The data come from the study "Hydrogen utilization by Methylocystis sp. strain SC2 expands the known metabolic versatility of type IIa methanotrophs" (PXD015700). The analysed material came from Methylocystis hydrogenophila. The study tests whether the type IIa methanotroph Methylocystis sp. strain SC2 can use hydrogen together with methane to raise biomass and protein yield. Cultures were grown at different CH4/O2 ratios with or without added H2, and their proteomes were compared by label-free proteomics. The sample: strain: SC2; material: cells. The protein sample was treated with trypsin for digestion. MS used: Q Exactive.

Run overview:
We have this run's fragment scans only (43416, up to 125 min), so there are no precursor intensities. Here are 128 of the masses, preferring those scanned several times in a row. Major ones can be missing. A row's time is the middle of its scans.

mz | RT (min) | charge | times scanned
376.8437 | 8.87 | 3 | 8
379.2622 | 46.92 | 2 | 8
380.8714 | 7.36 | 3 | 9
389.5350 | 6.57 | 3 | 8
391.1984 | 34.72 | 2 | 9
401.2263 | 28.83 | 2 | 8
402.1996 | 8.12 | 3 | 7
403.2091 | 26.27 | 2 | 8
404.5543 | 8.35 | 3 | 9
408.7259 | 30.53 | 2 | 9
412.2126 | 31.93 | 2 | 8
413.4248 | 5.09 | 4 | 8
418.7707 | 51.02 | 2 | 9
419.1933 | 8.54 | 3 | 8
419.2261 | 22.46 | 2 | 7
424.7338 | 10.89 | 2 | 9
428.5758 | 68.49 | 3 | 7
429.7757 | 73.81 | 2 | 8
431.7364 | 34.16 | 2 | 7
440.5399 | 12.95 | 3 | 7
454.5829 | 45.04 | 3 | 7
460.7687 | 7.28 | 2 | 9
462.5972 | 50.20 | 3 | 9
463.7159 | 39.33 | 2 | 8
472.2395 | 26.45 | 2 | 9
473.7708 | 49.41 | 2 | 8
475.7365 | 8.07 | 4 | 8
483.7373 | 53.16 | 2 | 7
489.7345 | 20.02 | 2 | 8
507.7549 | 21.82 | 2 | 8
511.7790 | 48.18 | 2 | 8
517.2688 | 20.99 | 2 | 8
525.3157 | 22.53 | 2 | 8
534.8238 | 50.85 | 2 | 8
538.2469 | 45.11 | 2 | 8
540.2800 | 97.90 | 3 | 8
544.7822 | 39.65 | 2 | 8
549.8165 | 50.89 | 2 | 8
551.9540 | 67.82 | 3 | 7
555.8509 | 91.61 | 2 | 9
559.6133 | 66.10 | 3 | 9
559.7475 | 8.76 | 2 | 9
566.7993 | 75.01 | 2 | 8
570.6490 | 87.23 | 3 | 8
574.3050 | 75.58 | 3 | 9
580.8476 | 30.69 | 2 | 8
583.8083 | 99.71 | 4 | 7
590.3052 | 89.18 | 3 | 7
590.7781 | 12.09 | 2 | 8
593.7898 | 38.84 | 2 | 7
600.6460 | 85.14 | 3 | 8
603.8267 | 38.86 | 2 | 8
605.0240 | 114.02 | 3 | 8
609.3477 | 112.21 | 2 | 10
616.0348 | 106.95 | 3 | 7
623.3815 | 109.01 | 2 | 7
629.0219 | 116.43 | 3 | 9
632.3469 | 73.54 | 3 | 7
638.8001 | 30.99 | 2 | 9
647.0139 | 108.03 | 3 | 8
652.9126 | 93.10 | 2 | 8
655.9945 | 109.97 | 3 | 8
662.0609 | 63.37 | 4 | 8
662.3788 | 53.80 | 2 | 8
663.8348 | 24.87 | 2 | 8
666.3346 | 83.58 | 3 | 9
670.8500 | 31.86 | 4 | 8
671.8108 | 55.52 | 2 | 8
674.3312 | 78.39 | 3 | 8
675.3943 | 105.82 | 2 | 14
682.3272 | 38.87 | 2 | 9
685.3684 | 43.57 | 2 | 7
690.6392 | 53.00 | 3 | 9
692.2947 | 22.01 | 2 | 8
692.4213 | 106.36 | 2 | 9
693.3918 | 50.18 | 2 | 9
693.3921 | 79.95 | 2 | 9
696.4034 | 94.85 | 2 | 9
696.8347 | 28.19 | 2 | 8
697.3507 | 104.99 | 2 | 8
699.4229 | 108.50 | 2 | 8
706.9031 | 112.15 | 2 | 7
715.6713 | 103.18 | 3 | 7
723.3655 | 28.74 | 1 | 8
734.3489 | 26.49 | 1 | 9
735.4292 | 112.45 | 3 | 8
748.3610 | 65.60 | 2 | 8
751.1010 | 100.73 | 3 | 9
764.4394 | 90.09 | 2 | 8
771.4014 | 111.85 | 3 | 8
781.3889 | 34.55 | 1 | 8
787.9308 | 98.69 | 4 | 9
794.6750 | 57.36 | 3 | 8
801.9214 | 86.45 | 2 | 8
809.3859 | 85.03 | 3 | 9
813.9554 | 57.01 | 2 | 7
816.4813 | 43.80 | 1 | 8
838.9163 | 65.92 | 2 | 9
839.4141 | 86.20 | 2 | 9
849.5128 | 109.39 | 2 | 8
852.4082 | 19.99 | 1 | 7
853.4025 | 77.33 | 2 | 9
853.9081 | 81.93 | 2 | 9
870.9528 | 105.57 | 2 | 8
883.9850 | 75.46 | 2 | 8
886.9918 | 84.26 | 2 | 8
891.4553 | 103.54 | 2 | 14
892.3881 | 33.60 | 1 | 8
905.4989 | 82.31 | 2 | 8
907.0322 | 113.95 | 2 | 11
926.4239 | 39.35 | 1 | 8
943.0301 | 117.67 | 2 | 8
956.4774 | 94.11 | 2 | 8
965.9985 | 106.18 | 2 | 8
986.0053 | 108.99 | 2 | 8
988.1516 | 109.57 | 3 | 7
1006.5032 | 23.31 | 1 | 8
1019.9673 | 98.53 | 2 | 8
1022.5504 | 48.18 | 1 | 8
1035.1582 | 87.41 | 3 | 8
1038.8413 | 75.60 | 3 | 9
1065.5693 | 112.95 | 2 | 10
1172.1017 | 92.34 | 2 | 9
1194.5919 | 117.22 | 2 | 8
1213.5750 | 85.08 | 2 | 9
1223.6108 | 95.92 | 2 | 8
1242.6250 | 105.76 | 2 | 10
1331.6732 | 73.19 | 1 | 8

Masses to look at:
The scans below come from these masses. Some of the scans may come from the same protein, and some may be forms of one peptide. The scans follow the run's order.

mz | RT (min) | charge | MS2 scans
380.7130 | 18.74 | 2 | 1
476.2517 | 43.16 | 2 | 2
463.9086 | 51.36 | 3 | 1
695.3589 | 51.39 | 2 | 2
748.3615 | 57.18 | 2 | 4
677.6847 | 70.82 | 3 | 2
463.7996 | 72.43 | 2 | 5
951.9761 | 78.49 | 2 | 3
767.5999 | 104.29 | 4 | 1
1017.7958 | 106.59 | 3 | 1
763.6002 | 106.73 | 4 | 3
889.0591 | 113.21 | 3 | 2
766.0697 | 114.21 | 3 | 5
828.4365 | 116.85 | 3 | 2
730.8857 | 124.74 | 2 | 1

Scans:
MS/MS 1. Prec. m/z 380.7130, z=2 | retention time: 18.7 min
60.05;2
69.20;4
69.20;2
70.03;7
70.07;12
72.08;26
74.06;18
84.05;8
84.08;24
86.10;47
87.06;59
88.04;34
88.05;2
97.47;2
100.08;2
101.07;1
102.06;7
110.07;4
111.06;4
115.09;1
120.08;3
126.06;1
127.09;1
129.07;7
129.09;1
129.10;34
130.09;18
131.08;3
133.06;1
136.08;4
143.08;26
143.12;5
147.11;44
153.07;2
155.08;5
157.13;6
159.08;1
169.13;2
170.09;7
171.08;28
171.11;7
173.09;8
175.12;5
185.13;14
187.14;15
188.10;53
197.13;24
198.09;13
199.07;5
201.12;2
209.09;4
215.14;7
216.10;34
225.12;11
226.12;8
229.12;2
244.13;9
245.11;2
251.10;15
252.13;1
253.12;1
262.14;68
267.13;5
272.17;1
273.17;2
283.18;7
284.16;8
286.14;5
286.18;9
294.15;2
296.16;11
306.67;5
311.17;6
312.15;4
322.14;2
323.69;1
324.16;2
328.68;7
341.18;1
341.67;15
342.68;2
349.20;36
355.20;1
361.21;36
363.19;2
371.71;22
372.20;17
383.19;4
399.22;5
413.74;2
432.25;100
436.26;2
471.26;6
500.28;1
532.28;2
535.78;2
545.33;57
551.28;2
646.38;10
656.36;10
Annotated peaks:
147.11 y1 +K
262.14 y2 +D
361.21 y3 +V
432.25 y4 +A
545.33 y5 +L
273.17 y5++
646.38 y6 +T
323.69 y6++
216.10 b2 +NT
129.10 y1-H2O
130.09 y1-NH3
244.13 y2-H2O
245.11 y2-NH3
198.09 b2-H2O
199.07 b2-NH3
311.17 b3-H2O
312.15 b3-NH3
383.19 b4-NH3
87.06 a1
188.10 a2
371.71 parent-H2O++
372.20 parent-NH3++
143.12 int(AV-CO)
157.13 int(LA-CO)
171.11 int(AV)
185.13 int(LA)
187.14 int(TL-CO)
197.13 int(TL-H2O)
215.14 int(TL)
286.14 int(AVD)
286.18 int(TLA)
399.22 int(LAVD)
72.08 imm(V)
74.06 imm(T)
84.08 imm(K-NH3)
86.10 imm(L/I)
88.04 imm(D)
Best match: NTLAVDK
P(correct): 95%

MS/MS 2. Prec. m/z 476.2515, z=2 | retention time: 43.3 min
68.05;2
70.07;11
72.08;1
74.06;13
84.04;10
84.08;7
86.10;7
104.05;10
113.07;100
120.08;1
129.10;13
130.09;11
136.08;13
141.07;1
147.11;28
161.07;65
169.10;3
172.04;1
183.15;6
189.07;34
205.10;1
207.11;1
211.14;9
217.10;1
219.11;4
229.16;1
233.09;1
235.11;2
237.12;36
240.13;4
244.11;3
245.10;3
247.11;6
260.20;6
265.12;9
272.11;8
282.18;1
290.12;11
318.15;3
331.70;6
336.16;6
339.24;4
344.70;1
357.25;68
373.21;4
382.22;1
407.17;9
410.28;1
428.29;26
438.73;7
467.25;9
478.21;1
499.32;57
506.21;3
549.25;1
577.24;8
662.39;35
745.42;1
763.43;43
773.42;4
Annotated peaks:
147.11 y1 +K
260.20 y2 +L
357.25 y3 +P
428.29 y4 +A
499.32 y5 +A
662.39 y6 +Y
331.70 y6++
763.43 y7 +T
382.22 y7++
189.07 b2 +GM
290.12 b3 +T
129.10 y1-H2O
130.09 y1-NH3
339.24 y3-H2O
410.28 y4-H2O
745.42 y7-H2O
373.21 y7-H2O++
438.73 y8-H2O++
272.11 b3-H2O
506.21 b5-H2O
577.24 b6-H2O
161.07 a2
467.25 parent-H2O++
169.10 int(AP)
183.15 int(PL-CO)
205.10 int(MT-CO)
207.11 int(YA-CO)
211.14 int(PL)
233.09 int(MT)
235.11 int(YA)
237.12 int(TY-CO)
240.13 int(AAP)
247.11 int(TY-H2O)
265.12 int(TY)
282.18 int(APL)
318.15 int(TYA-H2O)
336.16 int(TYA)
70.07 imm(P)
74.06 imm(T)
84.08 imm(K-NH3)
86.10 imm(L/I)
104.05 imm(M)
136.08 imm(Y)
Best match: GMTYAAPLK
P(correct): 99%

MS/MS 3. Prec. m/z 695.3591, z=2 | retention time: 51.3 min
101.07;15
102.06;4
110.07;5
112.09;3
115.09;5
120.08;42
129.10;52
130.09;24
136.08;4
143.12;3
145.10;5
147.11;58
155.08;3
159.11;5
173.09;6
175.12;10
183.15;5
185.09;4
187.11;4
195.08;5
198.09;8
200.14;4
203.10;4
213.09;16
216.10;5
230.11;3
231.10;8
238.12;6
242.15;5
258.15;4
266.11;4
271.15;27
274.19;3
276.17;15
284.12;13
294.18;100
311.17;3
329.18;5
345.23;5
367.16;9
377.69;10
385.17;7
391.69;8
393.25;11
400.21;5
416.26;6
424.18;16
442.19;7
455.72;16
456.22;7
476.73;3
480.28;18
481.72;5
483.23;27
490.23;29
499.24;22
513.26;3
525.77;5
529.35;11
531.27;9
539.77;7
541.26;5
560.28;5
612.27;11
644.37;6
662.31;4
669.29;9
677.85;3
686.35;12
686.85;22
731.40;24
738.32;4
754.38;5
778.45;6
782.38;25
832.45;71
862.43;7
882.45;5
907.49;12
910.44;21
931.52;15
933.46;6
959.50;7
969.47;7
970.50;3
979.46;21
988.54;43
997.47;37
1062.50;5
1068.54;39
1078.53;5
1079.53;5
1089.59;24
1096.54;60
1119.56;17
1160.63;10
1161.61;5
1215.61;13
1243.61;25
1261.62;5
Annotated peaks:
147.11 y1 +K
294.18 y2 +F
393.25 y3 +V
480.28 y4 +S
778.45 y7 +GLQ
907.49 y8 +E
1119.56 y10 +PD
560.28 y10++
271.15 b3 +GGR
483.23 b5 +PD
612.27 b6 +E
669.29 b7 +G
782.38 b8 +L
391.69 b8++
910.44 b9 +Q
455.72 b9++
997.47 b10 +S
499.24 b10++
1096.54 b11 +V
1243.61 b12 +F
129.10 y1-H2O
130.09 y1-NH3
276.17 y2-H2O
979.46 b10-H2O
490.23 b10-H2O++
1078.53 b11-H2O
539.77 b11-H2O++
754.38 a8
969.47 a10
1068.54 a11
1215.61 a12
686.35 parent-H2O++
686.85 parent-NH3++
159.11 int(SV-CO)
185.09 int(PD-CO)
187.11 int(SV)
198.09 int(QS-H2O)
213.09 int(PD)
216.10 int(QS)
242.15 int(LQ)
311.17 int(LQS-H2O)
329.18 int(LQS)
101.07 imm(Q)
102.06 imm(E)
112.09 imm(R-NH3)
120.08 imm(F)
1079.53 b11-H2O iso1
Best match: GGRPDEGLQSVFK
P(correct): 99%

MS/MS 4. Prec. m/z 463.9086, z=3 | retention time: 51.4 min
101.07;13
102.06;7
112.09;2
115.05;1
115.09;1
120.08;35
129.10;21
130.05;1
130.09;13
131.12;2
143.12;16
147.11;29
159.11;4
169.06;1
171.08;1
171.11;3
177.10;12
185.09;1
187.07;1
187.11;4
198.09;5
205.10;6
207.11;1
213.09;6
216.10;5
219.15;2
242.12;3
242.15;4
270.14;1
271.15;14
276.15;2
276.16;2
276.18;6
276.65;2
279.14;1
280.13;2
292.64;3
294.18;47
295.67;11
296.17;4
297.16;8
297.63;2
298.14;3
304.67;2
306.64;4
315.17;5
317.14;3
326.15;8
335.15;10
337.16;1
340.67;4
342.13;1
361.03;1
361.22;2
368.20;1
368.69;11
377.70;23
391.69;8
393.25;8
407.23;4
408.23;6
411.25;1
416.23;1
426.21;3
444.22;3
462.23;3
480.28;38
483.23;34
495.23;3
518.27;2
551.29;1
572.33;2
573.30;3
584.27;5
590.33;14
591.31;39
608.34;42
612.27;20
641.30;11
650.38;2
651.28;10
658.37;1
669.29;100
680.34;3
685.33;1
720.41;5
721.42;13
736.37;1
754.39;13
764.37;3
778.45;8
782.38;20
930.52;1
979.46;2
The same neutral mass as scan 3, at another charge and at about the same time. Recurring here: scan 3's b7, b8, b8++, y1, y2, y3, y4 and y7.
Annotated peaks:
147.11 y1 +K
294.18 y2 +F
393.25 y3 +V
480.28 y4 +S
608.34 y5 +Q
304.67 y5++
721.42 y6 +L
361.22 y6++
778.45 y7 +G
115.05 b2 +GG
271.15 b3 +R
483.23 b5 +PD
242.12 b5++
612.27 b6 +E
306.64 b6++
669.29 b7 +G
335.15 b7++
782.38 b8 +L
391.69 b8++
129.10 y1-H2O
130.09 y1-NH3
590.33 y5-H2O
591.31 y5-NH3
295.67 y5-H2O++
297.63 b6-H2O++
651.28 b7-H2O
326.15 b7-H2O++
764.37 b8-H2O
979.46 b10-H2O
584.27 a6
641.30 a7
754.39 a8
143.12 int(GL-CO)
159.11 int(SV-CO)
169.06 int(EG-H2O)
171.11 int(GL)
185.09 int(PD-CO)
187.07 int(EG)
187.11 int(SV)
198.09 int(QS-H2O)
213.09 int(PD)
216.10 int(QS)
242.15 int(LQ)
297.16 int(QSV-H2O)
315.17 int(QSV)
342.13 int(PDE)
426.21 int(GRPD)
462.23 int(QSVF)
101.07 imm(Q)
102.06 imm(E)
112.09 imm(R-NH3)
120.08 imm(F)
Best match: GGRPDEGLQSVFK
P(correct): 99%

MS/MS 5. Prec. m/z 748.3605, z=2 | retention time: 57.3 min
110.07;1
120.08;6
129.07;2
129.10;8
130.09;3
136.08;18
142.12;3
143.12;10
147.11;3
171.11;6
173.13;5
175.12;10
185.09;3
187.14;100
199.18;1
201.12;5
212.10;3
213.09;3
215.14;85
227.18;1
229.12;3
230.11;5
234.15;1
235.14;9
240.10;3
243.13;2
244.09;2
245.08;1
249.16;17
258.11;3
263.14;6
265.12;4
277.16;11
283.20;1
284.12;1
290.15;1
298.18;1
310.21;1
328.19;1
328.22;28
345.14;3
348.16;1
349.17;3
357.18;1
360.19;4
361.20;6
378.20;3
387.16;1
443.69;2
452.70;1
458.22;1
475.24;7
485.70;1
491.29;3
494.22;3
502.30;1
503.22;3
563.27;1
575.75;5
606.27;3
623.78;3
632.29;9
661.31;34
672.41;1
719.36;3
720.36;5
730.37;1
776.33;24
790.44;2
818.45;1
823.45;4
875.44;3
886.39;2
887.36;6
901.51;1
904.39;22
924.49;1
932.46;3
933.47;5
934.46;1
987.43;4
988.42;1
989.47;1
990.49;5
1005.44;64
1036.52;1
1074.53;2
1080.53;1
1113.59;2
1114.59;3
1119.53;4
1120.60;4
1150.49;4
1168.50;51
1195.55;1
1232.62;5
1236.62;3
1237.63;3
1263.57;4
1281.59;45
Annotated peaks:
175.12 y1 +R
361.20 y2 +W
475.24 y3 +N
661.31 y5 +GE
776.33 y6 +D
904.39 y7 +Q
452.70 y7++
1005.44 y8 +T
503.22 y8++
1168.50 y9 +Y
1281.59 y10 +L
215.14 b2 +TI
328.22 b3 +L
491.29 b4 +Y
458.22 y3-NH3
887.36 y7-NH3
443.69 y7-H2O++
987.43 y8-H2O
988.42 y8-NH3
494.22 y8-H2O++
1150.49 y9-H2O
575.75 y9-H2O++
1263.57 y10-H2O
632.29 y10-H2O++
310.21 b3-H2O
187.14 a2
199.18 int(IL-CO)
212.10 int(TQ-H2O)
227.18 int(IL)
230.11 int(TQ)
244.09 int(QD)
249.16 int(LY-CO)
265.12 int(YT)
277.16 int(LY)
345.14 int(TQD)
360.19 int(LYT-H2O)
378.20 int(LYT)
136.08 imm(Y)
Best match: TILYTQDGENWR
P(correct): 99%

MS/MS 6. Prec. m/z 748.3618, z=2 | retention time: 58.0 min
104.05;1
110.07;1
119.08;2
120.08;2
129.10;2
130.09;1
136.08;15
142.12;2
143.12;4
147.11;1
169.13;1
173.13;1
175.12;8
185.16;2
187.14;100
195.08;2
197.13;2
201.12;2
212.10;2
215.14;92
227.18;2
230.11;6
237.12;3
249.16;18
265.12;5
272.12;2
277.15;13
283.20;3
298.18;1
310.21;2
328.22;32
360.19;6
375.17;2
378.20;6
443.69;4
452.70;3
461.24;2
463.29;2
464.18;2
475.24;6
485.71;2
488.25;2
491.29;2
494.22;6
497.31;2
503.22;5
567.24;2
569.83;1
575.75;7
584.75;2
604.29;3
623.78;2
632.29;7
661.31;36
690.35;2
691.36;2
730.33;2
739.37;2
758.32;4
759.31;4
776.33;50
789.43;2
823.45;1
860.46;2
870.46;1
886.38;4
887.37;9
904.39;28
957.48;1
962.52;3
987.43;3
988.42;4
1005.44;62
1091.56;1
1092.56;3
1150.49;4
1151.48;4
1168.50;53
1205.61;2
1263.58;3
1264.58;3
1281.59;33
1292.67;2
The same precursor as scan 5. The peaks in common include scan 5's y5, y6, y7, y7++, y8, y8++, y9 and y10.
Annotated peaks:
175.12 y1 +R
475.24 y3 +NW
661.31 y5 +GE
776.33 y6 +D
904.39 y7 +Q
452.70 y7++
1005.44 y8 +T
503.22 y8++
1168.50 y9 +Y
584.75 y9++
1281.59 y10 +L
215.14 b2 +TI
328.22 b3 +L
491.29 b4 +Y
758.32 y6-H2O
759.31 y6-NH3
886.38 y7-H2O
887.37 y7-NH3
443.69 y7-H2O++
987.43 y8-H2O
988.42 y8-NH3
494.22 y8-H2O++
1150.49 y9-H2O
1151.48 y9-NH3
575.75 y9-H2O++
1263.58 y10-H2O
632.29 y10-H2O++
197.13 b2-H2O
310.21 b3-H2O
187.14 a2
212.10 int(TQ-H2O)
227.18 int(IL)
230.11 int(TQ)
237.12 int(YT-CO)
249.16 int(LY-CO)
265.12 int(YT)
277.15 int(LY)
360.19 int(LYT-H2O)
378.20 int(LYT)
136.08 imm(Y)
1264.58 y10-H2O iso1
Best match: TILYTQDGENWR
P(correct): 99%

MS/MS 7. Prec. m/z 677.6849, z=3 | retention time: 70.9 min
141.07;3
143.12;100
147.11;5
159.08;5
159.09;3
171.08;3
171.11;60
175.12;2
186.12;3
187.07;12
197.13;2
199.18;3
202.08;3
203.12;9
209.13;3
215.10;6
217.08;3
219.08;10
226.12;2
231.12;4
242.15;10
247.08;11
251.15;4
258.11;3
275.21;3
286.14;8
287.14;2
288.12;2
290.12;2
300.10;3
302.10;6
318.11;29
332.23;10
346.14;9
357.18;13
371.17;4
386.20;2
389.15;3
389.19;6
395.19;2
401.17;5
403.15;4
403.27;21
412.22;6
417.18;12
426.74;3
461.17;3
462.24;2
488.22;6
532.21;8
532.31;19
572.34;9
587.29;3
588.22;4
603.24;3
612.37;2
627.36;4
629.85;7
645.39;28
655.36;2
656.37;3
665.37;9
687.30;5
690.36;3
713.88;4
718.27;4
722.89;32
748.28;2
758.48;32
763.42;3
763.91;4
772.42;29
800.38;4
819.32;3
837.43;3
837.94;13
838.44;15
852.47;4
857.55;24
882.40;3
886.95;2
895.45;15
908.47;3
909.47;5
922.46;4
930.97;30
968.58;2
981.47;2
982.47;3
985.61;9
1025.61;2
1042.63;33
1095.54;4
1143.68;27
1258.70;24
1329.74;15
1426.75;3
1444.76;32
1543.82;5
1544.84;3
Annotated peaks:
147.11 y1 +K
275.21 y2 +K
332.23 y3 +G
403.27 y4 +A
532.31 y5 +E
645.39 y6 +L
758.48 y7 +I
857.55 y8 +V
985.61 y9 +Q
1042.63 y10 +G
1143.68 y11 +T
572.34 y11++
1258.70 y12 +D
629.85 y12++
1329.74 y13 +A
665.37 y13++
1444.76 y14 +D
722.89 y14++
1543.82 y15 +V
772.42 y15++
837.94 y16++ +M
895.45 y17++ +D
930.97 y18++ +A
171.11 b2 +AV
242.15 b3 +A
357.18 b4 +D
488.22 b5 +M
587.29 b6 +V
968.58 y9-NH3
1025.61 y10-NH3
656.37 y13-H2O++
1426.75 y14-H2O
713.88 y14-H2O++
763.42 y15-H2O++
763.91 y15-NH3++
886.95 y17-NH3++
922.46 y18-NH3++
143.12 a2
141.07 int(TG-H2O)
159.08 int(TG)
186.12 int(GK)
187.07 int(AD)
203.12 int(MV-CO)
215.10 int(VD)
217.08 int(DT)
219.08 int(DM-CO)
231.12 int(MV)
247.08 int(DM)
258.11 int(EAG)
286.14 int(VAD)
287.14 int(TGQ)
288.12 int(ADT)
302.10 int(DAD)
318.11 int(ADM)
346.14 int(DMV)
386.20 int(TGQV)
401.17 int(VDAD)
403.15 int(DADT)
417.18 int(VADM)
461.17 int(DMVD)
838.44 y16++ iso1
Best match: AVADMVDADTGQVILEAGKK
P(correct): 99%

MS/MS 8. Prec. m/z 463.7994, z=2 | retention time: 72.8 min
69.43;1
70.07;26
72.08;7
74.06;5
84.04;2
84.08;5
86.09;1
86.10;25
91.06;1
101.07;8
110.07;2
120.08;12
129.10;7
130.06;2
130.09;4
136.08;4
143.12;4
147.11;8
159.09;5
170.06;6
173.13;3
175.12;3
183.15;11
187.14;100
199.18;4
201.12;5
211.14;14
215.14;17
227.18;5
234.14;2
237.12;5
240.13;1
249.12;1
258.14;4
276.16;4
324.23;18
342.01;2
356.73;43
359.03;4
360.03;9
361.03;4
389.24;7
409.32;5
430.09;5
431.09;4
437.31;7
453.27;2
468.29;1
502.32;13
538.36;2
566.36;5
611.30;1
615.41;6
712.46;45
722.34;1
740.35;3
Annotated peaks:
147.11 y1 +K
276.16 y2 +E
389.24 y3 +L
502.32 y4 +L
615.41 y5 +L
712.46 y6 +P
356.73 y6++
215.14 b2 +TL
538.36 b5 +PLL
129.10 y1-H2O
130.09 y1-NH3
258.14 y2-H2O
74.06 a1
187.14 a2
183.15 int(LP-CO)
199.18 int(LL-CO)
211.14 int(LP)
227.18 int(LL)
324.23 int(LPL)
437.31 int(LPLL)
566.36 int(PLLLE)
70.07 imm(P)
84.04 imm(E-H2O)
84.08 imm(K-NH3)
86.10 imm(L/I)
Best match: TLPLLLEK
P(correct): 50%
Runners-up: TLPLLIEK (confidence 50%)

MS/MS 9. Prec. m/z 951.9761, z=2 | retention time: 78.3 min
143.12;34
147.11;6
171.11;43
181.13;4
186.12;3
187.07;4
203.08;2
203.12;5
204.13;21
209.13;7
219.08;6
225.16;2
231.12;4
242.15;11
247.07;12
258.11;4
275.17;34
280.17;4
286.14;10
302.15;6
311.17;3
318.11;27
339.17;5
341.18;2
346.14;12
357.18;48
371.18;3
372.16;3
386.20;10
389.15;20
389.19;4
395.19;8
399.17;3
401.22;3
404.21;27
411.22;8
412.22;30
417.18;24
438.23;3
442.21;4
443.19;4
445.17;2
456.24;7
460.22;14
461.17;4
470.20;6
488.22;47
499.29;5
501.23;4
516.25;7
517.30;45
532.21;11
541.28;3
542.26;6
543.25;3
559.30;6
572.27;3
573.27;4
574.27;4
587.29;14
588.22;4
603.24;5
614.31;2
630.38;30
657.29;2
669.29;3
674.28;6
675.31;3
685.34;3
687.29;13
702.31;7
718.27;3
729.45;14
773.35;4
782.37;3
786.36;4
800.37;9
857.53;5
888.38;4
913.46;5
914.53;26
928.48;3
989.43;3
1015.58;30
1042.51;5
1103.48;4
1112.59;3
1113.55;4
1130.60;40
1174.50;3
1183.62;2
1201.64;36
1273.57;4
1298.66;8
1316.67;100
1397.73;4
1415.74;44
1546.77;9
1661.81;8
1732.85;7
Compared with scan 7, this peptide measures about 128.10 Da lighter. Shared peaks include that scan's b2, b3, b4, b5, b6 and y1. Shifted by that mass: that scan's y3 to 204.13 (y2 here), y4 to 275.17 (y3 here), y5 to 404.21 (y4 here), y6 to 517.30 (y5 here), y7 to 630.38 (y6 here).
Annotated peaks:
147.11 y1 +K
204.13 y2 +G
275.17 y3 +A
404.21 y4 +E
517.30 y5 +L
630.38 y6 +I
729.45 y7 +V
914.53 y9 +GQ
1015.58 y10 +T
1130.60 y11 +D
1201.64 y12 +A
1316.67 y13 +D
1415.74 y14 +V
1546.77 y15 +M
1661.81 y16 +D
1732.85 y17 +A
171.11 b2 +AV
242.15 b3 +A
357.18 b4 +D
488.22 b5 +M
587.29 b6 +V
702.31 b7 +D
773.35 b8 +A
888.38 b9 +D
989.43 b10 +T
1174.50 b12 +GQ
1273.57 b13 +V
186.12 y2-H2O
386.20 y4-H2O
499.29 y5-H2O
1112.59 y11-H2O
1183.62 y12-H2O
1298.66 y13-H2O
1397.73 y14-H2O
339.17 b4-H2O
470.20 b5-H2O
143.12 a2
460.22 a5
187.07 int(AD)
203.12 int(MV-CO)
219.08 int(DM-CO)
231.12 int(MV)
247.07 int(DM)
258.11 int(EAG)
286.14 int(VAD)
318.11 int(ADM)
346.14 int(DMV)
417.18 int(VADM)
461.17 int(DMVD)
Best match: AVADMVDADTGQVILEAGK
P(correct): 99%

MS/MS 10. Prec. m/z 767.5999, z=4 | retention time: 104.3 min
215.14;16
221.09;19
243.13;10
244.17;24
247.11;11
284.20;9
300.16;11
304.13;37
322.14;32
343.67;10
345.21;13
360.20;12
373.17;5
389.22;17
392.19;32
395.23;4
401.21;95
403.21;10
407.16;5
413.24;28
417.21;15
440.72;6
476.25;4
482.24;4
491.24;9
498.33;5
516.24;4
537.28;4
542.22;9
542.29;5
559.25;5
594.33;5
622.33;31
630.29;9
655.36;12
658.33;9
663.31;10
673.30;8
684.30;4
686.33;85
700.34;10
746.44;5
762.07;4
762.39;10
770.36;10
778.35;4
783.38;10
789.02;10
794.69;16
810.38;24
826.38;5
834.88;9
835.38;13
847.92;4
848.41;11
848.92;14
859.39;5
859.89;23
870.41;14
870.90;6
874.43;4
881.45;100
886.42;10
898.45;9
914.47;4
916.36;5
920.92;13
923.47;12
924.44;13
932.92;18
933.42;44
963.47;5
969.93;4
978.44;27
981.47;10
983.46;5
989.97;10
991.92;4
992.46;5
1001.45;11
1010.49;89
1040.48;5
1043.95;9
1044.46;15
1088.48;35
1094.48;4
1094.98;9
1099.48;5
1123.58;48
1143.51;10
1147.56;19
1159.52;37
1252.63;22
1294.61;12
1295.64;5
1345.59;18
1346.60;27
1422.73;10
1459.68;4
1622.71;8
Annotated peaks:
401.21 y3 +PER
516.24 y4 +D
663.31 y5 +F
810.38 y6 +F
923.47 y7 +L
1010.49 y8 +S
1147.56 y9 +H
1294.61 y10 +F
770.36 y12++ +NM
834.88 y13++ +E
870.41 y14++ +A
920.92 y15++ +T
978.44 y16++ +D
1043.95 y17++ +M
1094.48 y18++ +T
794.69 y20+++ +PP
247.11 b2 +VM[+15.9949]
403.21 b3 +R
686.33 b6 +PGE
343.67 b6++
783.38 b7 +P
392.19 b7++
440.72 b8++ +P
981.47 b9 +T
491.24 b9++
969.93 y16-NH3++
622.33 b6-CH4SO
963.47 b9-H2O
482.24 b9-H2O++
658.33 a6
835.38 y13++ iso1
1044.46 y17++ iso1
1094.98 y18++ iso1
Best match: VM[+15.9949]RPGEPPTMDTAENMFHSLFFDPER
P(correct): 99%
Further peaks fit a co-eluting peptide: GYTIFGSDLWASDWSHMTPK [z=3] - b2 221.09, y2 244.17, b3 322.14, y3 345.21, y4 476.25, y6 700.34, y7 886.42, y8 1001.45, y9 1088.48, y10 1159.52, y11 1345.59

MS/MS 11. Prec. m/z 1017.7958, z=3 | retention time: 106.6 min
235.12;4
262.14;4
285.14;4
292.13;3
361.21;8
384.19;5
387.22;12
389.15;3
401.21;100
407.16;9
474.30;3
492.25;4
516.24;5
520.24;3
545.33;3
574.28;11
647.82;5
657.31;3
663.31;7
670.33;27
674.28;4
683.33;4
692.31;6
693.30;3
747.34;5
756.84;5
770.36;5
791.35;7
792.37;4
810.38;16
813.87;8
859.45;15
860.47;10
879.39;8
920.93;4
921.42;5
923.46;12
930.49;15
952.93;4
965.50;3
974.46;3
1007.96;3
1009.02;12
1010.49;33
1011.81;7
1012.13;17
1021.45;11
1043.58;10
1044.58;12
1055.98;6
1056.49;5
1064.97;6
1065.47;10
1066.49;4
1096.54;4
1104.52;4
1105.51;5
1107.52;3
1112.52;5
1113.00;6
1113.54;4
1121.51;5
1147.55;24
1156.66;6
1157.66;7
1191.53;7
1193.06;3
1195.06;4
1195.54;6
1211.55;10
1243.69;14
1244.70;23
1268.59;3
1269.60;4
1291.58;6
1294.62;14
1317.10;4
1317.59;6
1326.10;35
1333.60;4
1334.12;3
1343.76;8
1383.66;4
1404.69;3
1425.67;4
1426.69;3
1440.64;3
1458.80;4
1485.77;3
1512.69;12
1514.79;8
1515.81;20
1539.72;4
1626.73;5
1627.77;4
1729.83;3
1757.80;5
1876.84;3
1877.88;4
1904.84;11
Against scan 10, the neutral mass is about 16.00 Da lighter. The peaks in common include that scan's y5, y6, y7, y8, y9, y10, y12++ and y15++. Moved by the same mass: scan 10's b3 to 387.22, b6 to 670.33.
Annotated peaks:
401.21 y3 +PER
516.24 y4 +D
663.31 y5 +F
810.38 y6 +F
923.46 y7 +L
1010.49 y8 +S
1147.55 y9 +H
574.28 y9++
1294.62 y10 +F
647.82 y10++
1425.67 y11 +M
1539.72 y12 +N
770.36 y12++
920.93 y15++ +TAE
1191.53 y20++
387.22 b3 +VMR
670.33 b6 +PGE
965.50 b9 +PPT
1096.54 b10 +M
1211.55 b11 +D
1383.66 b13 +TA
1512.69 b14 +E
756.84 b14++
1626.73 b15 +N
813.87 b15++
1757.80 b16 +M
879.39 b16++
1904.84 b17 +F
952.93 b17++
1021.45 b18++ +H
1064.97 b19++ +S
1121.51 b20++ +L
1195.06 b21++ +F
1268.59 b22++ +F
1326.10 b23++ +D
384.19 y3-NH3
792.37 y6-H2O
262.14 b5-H2O++
683.33 b13-H2O++
1055.98 b19-H2O++
1112.52 b20-H2O++
1113.00 b20-NH3++
1317.10 b23-H2O++
1317.59 b23-NH3++
1876.84 a17
1011.81 parent-H2O+++
1012.13 parent-NH3+++
285.14 int(FH)
1065.47 b19++ iso1
Best match: VMRPGEPPTMDTAENMFHSLFFDPER
P(correct): 99%

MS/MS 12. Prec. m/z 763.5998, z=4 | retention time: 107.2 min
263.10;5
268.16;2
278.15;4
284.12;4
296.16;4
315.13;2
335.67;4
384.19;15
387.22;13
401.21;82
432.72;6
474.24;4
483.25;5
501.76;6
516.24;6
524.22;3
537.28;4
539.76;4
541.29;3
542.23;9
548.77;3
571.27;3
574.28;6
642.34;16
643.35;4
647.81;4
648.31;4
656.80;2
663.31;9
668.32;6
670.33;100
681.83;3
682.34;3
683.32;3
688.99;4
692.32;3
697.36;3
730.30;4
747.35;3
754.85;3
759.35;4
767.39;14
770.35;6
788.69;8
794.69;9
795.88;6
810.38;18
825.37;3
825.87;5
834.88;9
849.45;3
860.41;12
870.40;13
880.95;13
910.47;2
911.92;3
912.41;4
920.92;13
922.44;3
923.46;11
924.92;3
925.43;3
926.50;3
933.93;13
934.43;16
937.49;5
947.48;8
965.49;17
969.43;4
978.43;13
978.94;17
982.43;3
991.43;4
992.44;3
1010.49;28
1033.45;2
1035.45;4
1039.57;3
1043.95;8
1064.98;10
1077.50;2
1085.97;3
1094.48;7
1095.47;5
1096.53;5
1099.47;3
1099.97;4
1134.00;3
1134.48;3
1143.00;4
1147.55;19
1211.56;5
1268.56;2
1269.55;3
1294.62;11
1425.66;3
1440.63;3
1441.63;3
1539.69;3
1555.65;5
The same neutral mass as scan 11, in a different charge state. Recurring here: scan 11's y8, y9, y9++, y10, y11, y12, y12++ and y15++.
Annotated peaks:
401.21 y3 +PER
516.24 y4 +D
663.31 y5 +F
810.38 y6 +F
923.46 y7 +L
1010.49 y8 +S
1147.55 y9 +H
574.28 y9++
1294.62 y10 +F
1425.66 y11 +M
1539.69 y12 +N
770.35 y12++
834.88 y13++ +E
870.40 y14++ +A
920.92 y15++ +T
978.43 y16++ +D
1043.95 y17++ +M
1094.48 y18++ +T
1143.00 y19++ +P
794.69 y20+++ +P
387.22 b3 +VMR
541.29 b5 +PG
670.33 b6 +E
335.67 b6++
767.39 b7 +P
384.19 b7++
432.72 b8++ +P
965.49 b9 +T
483.25 b9++
1096.53 b10 +M
548.77 b10++
1211.56 b11 +D
656.80 b12++ +T
692.32 b13++ +A
825.87 y13-H2O++
911.92 y15-H2O++
912.41 y15-NH3++
969.43 y16-H2O++
1035.45 y17-NH3++
1134.00 y19-H2O++
1134.48 y19-NH3++
947.48 b9-H2O
474.24 b9-H2O++
539.76 b10-H2O++
683.32 b13-H2O++
642.34 a6
937.49 a9
759.35 parent-NH3++++
263.10 int(FD)
278.15 int(PPT-H2O)
284.12 int(PGE)
296.16 int(PPT)
315.13 int(AEN)
542.23 int(PPTMD)
978.94 y16++ iso1
Best match: VMRPGEPPTMDTAENMFHSLFFDPER
P(correct): 99%

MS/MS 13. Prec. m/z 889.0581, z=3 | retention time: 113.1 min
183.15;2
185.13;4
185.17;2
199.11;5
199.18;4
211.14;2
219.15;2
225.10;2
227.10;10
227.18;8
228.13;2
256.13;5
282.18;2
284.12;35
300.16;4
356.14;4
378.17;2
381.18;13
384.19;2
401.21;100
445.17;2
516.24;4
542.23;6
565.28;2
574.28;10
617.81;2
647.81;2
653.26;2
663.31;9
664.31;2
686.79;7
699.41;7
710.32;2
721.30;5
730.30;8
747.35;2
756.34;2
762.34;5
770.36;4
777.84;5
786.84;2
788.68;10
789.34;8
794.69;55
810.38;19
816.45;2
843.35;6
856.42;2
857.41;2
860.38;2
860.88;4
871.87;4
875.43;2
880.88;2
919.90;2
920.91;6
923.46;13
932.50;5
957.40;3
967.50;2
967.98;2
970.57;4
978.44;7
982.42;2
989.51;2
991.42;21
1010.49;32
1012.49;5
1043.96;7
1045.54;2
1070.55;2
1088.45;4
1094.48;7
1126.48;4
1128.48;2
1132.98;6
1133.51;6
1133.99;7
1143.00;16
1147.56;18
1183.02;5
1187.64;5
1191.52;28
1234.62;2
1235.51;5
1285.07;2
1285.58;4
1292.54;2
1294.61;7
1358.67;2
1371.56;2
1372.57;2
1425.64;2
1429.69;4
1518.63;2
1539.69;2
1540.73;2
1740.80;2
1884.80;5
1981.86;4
Relative to scan 11, this peptide measures about 386.21 Da lighter. Shared peaks include that scan's y9++, y10, y10++, y11, y12, y12++, y15++ and y20++. Shifted by that mass: scan 11's b6 to 284.12 (b3 here), b10 to 710.32 (b7 here), b14 to 1126.48 (b11 here), b16 to 1371.56 (b13 here), b17 to 1518.63 (b14 here).
Annotated peaks:
401.21 y3 +PER
516.24 y4 +D
663.31 y5 +F
810.38 y6 +F
923.46 y7 +L
1010.49 y8 +S
1147.56 y9 +H
574.28 y9++
1294.61 y10 +F
647.81 y10++
1425.64 y11 +M
1539.69 y12 +N
770.36 y12++
920.91 y15++ +TAE
978.44 y16++ +D
1043.96 y17++ +M
1094.48 y18++ +T
1143.00 y19++ +P
1191.52 y20++ +P
794.69 y20+++
284.12 b3 +PGE
381.18 b4 +P
710.32 b7 +PTM
1126.48 b11
1371.56 b13 +NM
1518.63 b14 +F
871.87 b16++ +HS
1132.98 b20++
384.19 y3-NH3
565.28 y9-H2O++
1133.99 y19-H2O++
1183.02 y20-NH3++
919.90 b17-NH3++
256.13 a3
199.11 int(PT)
225.10 int(HS)
227.10 int(EP)
445.17 int(PTMD)
542.23 int(PPTMD)
1372.57 b13 iso1
Best match: PGEPPTMDTAENMFHSLFFDPER
P(correct): 99%

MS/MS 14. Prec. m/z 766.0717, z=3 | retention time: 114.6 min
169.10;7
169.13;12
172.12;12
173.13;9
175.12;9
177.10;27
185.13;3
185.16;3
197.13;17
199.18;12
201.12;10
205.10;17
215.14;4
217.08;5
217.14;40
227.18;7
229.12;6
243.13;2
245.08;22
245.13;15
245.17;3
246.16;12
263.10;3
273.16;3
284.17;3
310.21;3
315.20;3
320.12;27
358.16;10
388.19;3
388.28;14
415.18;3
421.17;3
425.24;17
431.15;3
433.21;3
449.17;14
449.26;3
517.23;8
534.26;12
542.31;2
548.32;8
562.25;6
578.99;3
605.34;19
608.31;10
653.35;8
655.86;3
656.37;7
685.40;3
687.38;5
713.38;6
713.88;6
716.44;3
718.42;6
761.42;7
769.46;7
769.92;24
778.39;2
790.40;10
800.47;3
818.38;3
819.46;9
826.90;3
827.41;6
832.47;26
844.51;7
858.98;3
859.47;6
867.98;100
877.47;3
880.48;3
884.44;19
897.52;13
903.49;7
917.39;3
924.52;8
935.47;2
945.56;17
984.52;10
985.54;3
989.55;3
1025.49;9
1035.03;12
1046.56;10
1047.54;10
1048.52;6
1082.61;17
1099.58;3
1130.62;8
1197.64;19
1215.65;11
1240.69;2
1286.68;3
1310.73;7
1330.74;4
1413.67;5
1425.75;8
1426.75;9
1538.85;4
Annotated peaks:
175.12 y1 +R
548.32 y4 +PYI
605.34 y5 +G
718.42 y6 +I
832.47 y7 +N
945.56 y8 +I
1082.61 y9 +H
1197.64 y10 +D
1310.73 y11 +I
655.86 y11++
1425.75 y12 +D
713.38 y12++
1538.85 y13 +L
769.92 y13++
819.46 y14++ +V
867.98 y15++ +P
924.52 y16++ +L
1046.56 y18++ +DE
205.10 b2 +GF
320.12 b3 +D
449.17 b4 +E
562.25 b5 +L
858.98 y15-H2O++
859.47 y15-NH3++
431.15 b4-H2O
177.10 a2
421.17 a4
534.26 a5
169.13 int(PV-CO)
197.13 int(PV)
201.12 int(LD-CO)
215.14 int(EL-CO)
217.08 int(DE-CO)
229.12 int(LD)
243.13 int(EL)
245.08 int(DE)
263.10 int(FD)
310.21 int(LPV)
358.16 int(DEL)
425.24 int(PVLD)
653.35 int(PVLDID)
713.88 y12++ iso1
1426.75 y12 iso1
Best match: GFDELPVLDIDHINIGPYIR
P(correct): 99%

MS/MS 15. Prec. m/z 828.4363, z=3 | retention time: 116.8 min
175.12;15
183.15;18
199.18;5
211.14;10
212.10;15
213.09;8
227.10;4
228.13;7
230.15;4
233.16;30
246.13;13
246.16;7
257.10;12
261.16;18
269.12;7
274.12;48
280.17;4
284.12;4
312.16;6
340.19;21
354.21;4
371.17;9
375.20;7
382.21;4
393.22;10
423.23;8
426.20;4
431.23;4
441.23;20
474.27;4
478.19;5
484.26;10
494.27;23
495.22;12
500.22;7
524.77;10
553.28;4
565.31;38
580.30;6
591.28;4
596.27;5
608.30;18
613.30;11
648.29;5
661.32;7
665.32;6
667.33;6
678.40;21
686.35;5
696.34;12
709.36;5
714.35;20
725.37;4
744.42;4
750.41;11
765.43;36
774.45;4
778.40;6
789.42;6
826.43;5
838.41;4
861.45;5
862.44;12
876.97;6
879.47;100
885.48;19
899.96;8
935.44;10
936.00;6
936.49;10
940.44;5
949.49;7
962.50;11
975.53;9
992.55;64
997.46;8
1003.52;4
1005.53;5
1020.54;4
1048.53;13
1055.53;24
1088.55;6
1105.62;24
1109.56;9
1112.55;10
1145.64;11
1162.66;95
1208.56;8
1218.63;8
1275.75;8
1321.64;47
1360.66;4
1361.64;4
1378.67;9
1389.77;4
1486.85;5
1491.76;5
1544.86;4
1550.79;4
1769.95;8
Annotated peaks:
175.12 y1 +R
246.16 y2 +A
393.22 y3 +F
494.27 y4 +T
565.31 y5 +A
678.40 y6 +L
765.43 y7 +S
879.47 y8 +N
992.55 y9 +I
1162.66 y11 +GL
1275.75 y12 +I
1389.77 y13 +N
1486.85 y14 +P
1769.95 y17 +PEG
885.48 y17++
936.00 y18++ +T
274.12 b2 +IC[+57.0215]
371.17 b3 +P
484.26 b4 +I
613.30 b5 +E
714.35 b6 +T
940.44 b8 +PE
997.46 b9 +G
1208.56 b11 +PN
1321.64 b12 +I
1378.67 b13 +G
1491.76 b14 +L
861.45 y8-H2O
862.44 y8-NH3
431.23 y8-H2O++
975.53 y9-NH3
1145.64 y11-NH3
876.97 y17-NH3++
696.34 b6-H2O
1360.66 b13-H2O
1361.64 b13-NH3
246.13 a2
183.15 int(PI-CO)
211.14 int(PI)
212.10 int(PN)
227.10 int(PE)
228.13 int(NI)
269.12 int(GPN)
284.12 int(PEG)
340.19 int(PIE)
382.21 int(GPNI)
441.23 int(PIET)
495.22 int(PEGPN)
500.22 int(C[+57.0215]PIE)
608.30 int(PEGPNI)
667.33 int(PIETPE)
Best match: IC[+57.0215]PIETPEGPNIGLINSLATFAR
P(correct): 99%
Further peaks fit a co-eluting peptide: FLNPDVFTTKPDFPDYLLADR [z=3] - b2 261.16, b3 375.20, y4 474.27, b6 686.35, y6 750.41, y8 962.50, y9 1109.56, y13 1550.79

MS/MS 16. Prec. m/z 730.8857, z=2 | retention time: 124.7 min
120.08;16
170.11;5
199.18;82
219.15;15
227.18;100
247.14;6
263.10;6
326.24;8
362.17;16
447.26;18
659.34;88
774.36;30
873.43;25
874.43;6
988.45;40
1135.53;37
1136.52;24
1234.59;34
Annotated peaks:
447.26 y4
659.34 y6 +PD
774.36 y7 +D
873.43 y8 +V
988.45 y9 +D
1135.53 y10 +F
1234.59 y11 +V
227.18 b2 +LI
326.24 b3 +V
199.18 a2
219.15 int(VF-CO)
247.14 int(VF)
263.10 int(FD)
362.17 int(VFD)
120.08 imm(F)
Best match: LIVFDVDPDTQAK
P(correct): 99%

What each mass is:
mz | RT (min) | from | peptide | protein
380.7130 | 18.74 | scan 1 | NTLAVDK | rpoB
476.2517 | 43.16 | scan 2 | GMTYAAPLK | rpoB
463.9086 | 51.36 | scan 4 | GGRPDEGLQSVFK | rpoB
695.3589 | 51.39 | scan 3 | GGRPDEGLQSVFK | rpoB
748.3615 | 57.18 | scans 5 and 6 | TILYTQDGENWR | rpoB
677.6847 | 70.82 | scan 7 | AVADMVDADTGQVILEAGKK | rpoB
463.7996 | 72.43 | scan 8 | TLPLLLEK (I or L uncertain) | rpoB
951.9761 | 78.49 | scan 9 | AVADMVDADTGQVILEAGK | rpoB
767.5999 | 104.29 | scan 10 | VM[+15.9949]RPGEPPTMDTAENMFHSLFFDPER | rpoB
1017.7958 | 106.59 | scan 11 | VMRPGEPPTMDTAENMFHSLFFDPER | rpoB
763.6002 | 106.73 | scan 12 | VMRPGEPPTMDTAENMFHSLFFDPER | rpoB
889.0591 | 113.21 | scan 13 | PGEPPTMDTAENMFHSLFFDPER | rpoB
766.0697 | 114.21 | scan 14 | GFDELPVLDIDHINIGPYIR | rpoB
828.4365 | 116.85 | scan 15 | IC[+57.0215]PIETPEGPNIGLINSLATFAR | rpoB
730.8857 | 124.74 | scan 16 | LIVFDVDPDTQAK | rpoB

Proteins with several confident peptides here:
- Scans 1, 2, 3, 4, 5, 6, 7, 8, 9, 10, 11, 12, 13, 14, 15 and 16: 12 peptides of DNA-directed RNA polymerase subunit beta (rpoB, A0ABX6EIZ4, Methylocystis rosea). These scans cover residues 50-62, 97-105, 110-122, 237-248, 261-280, 333-367, 381-406 and 570-592 of its 1378 residues.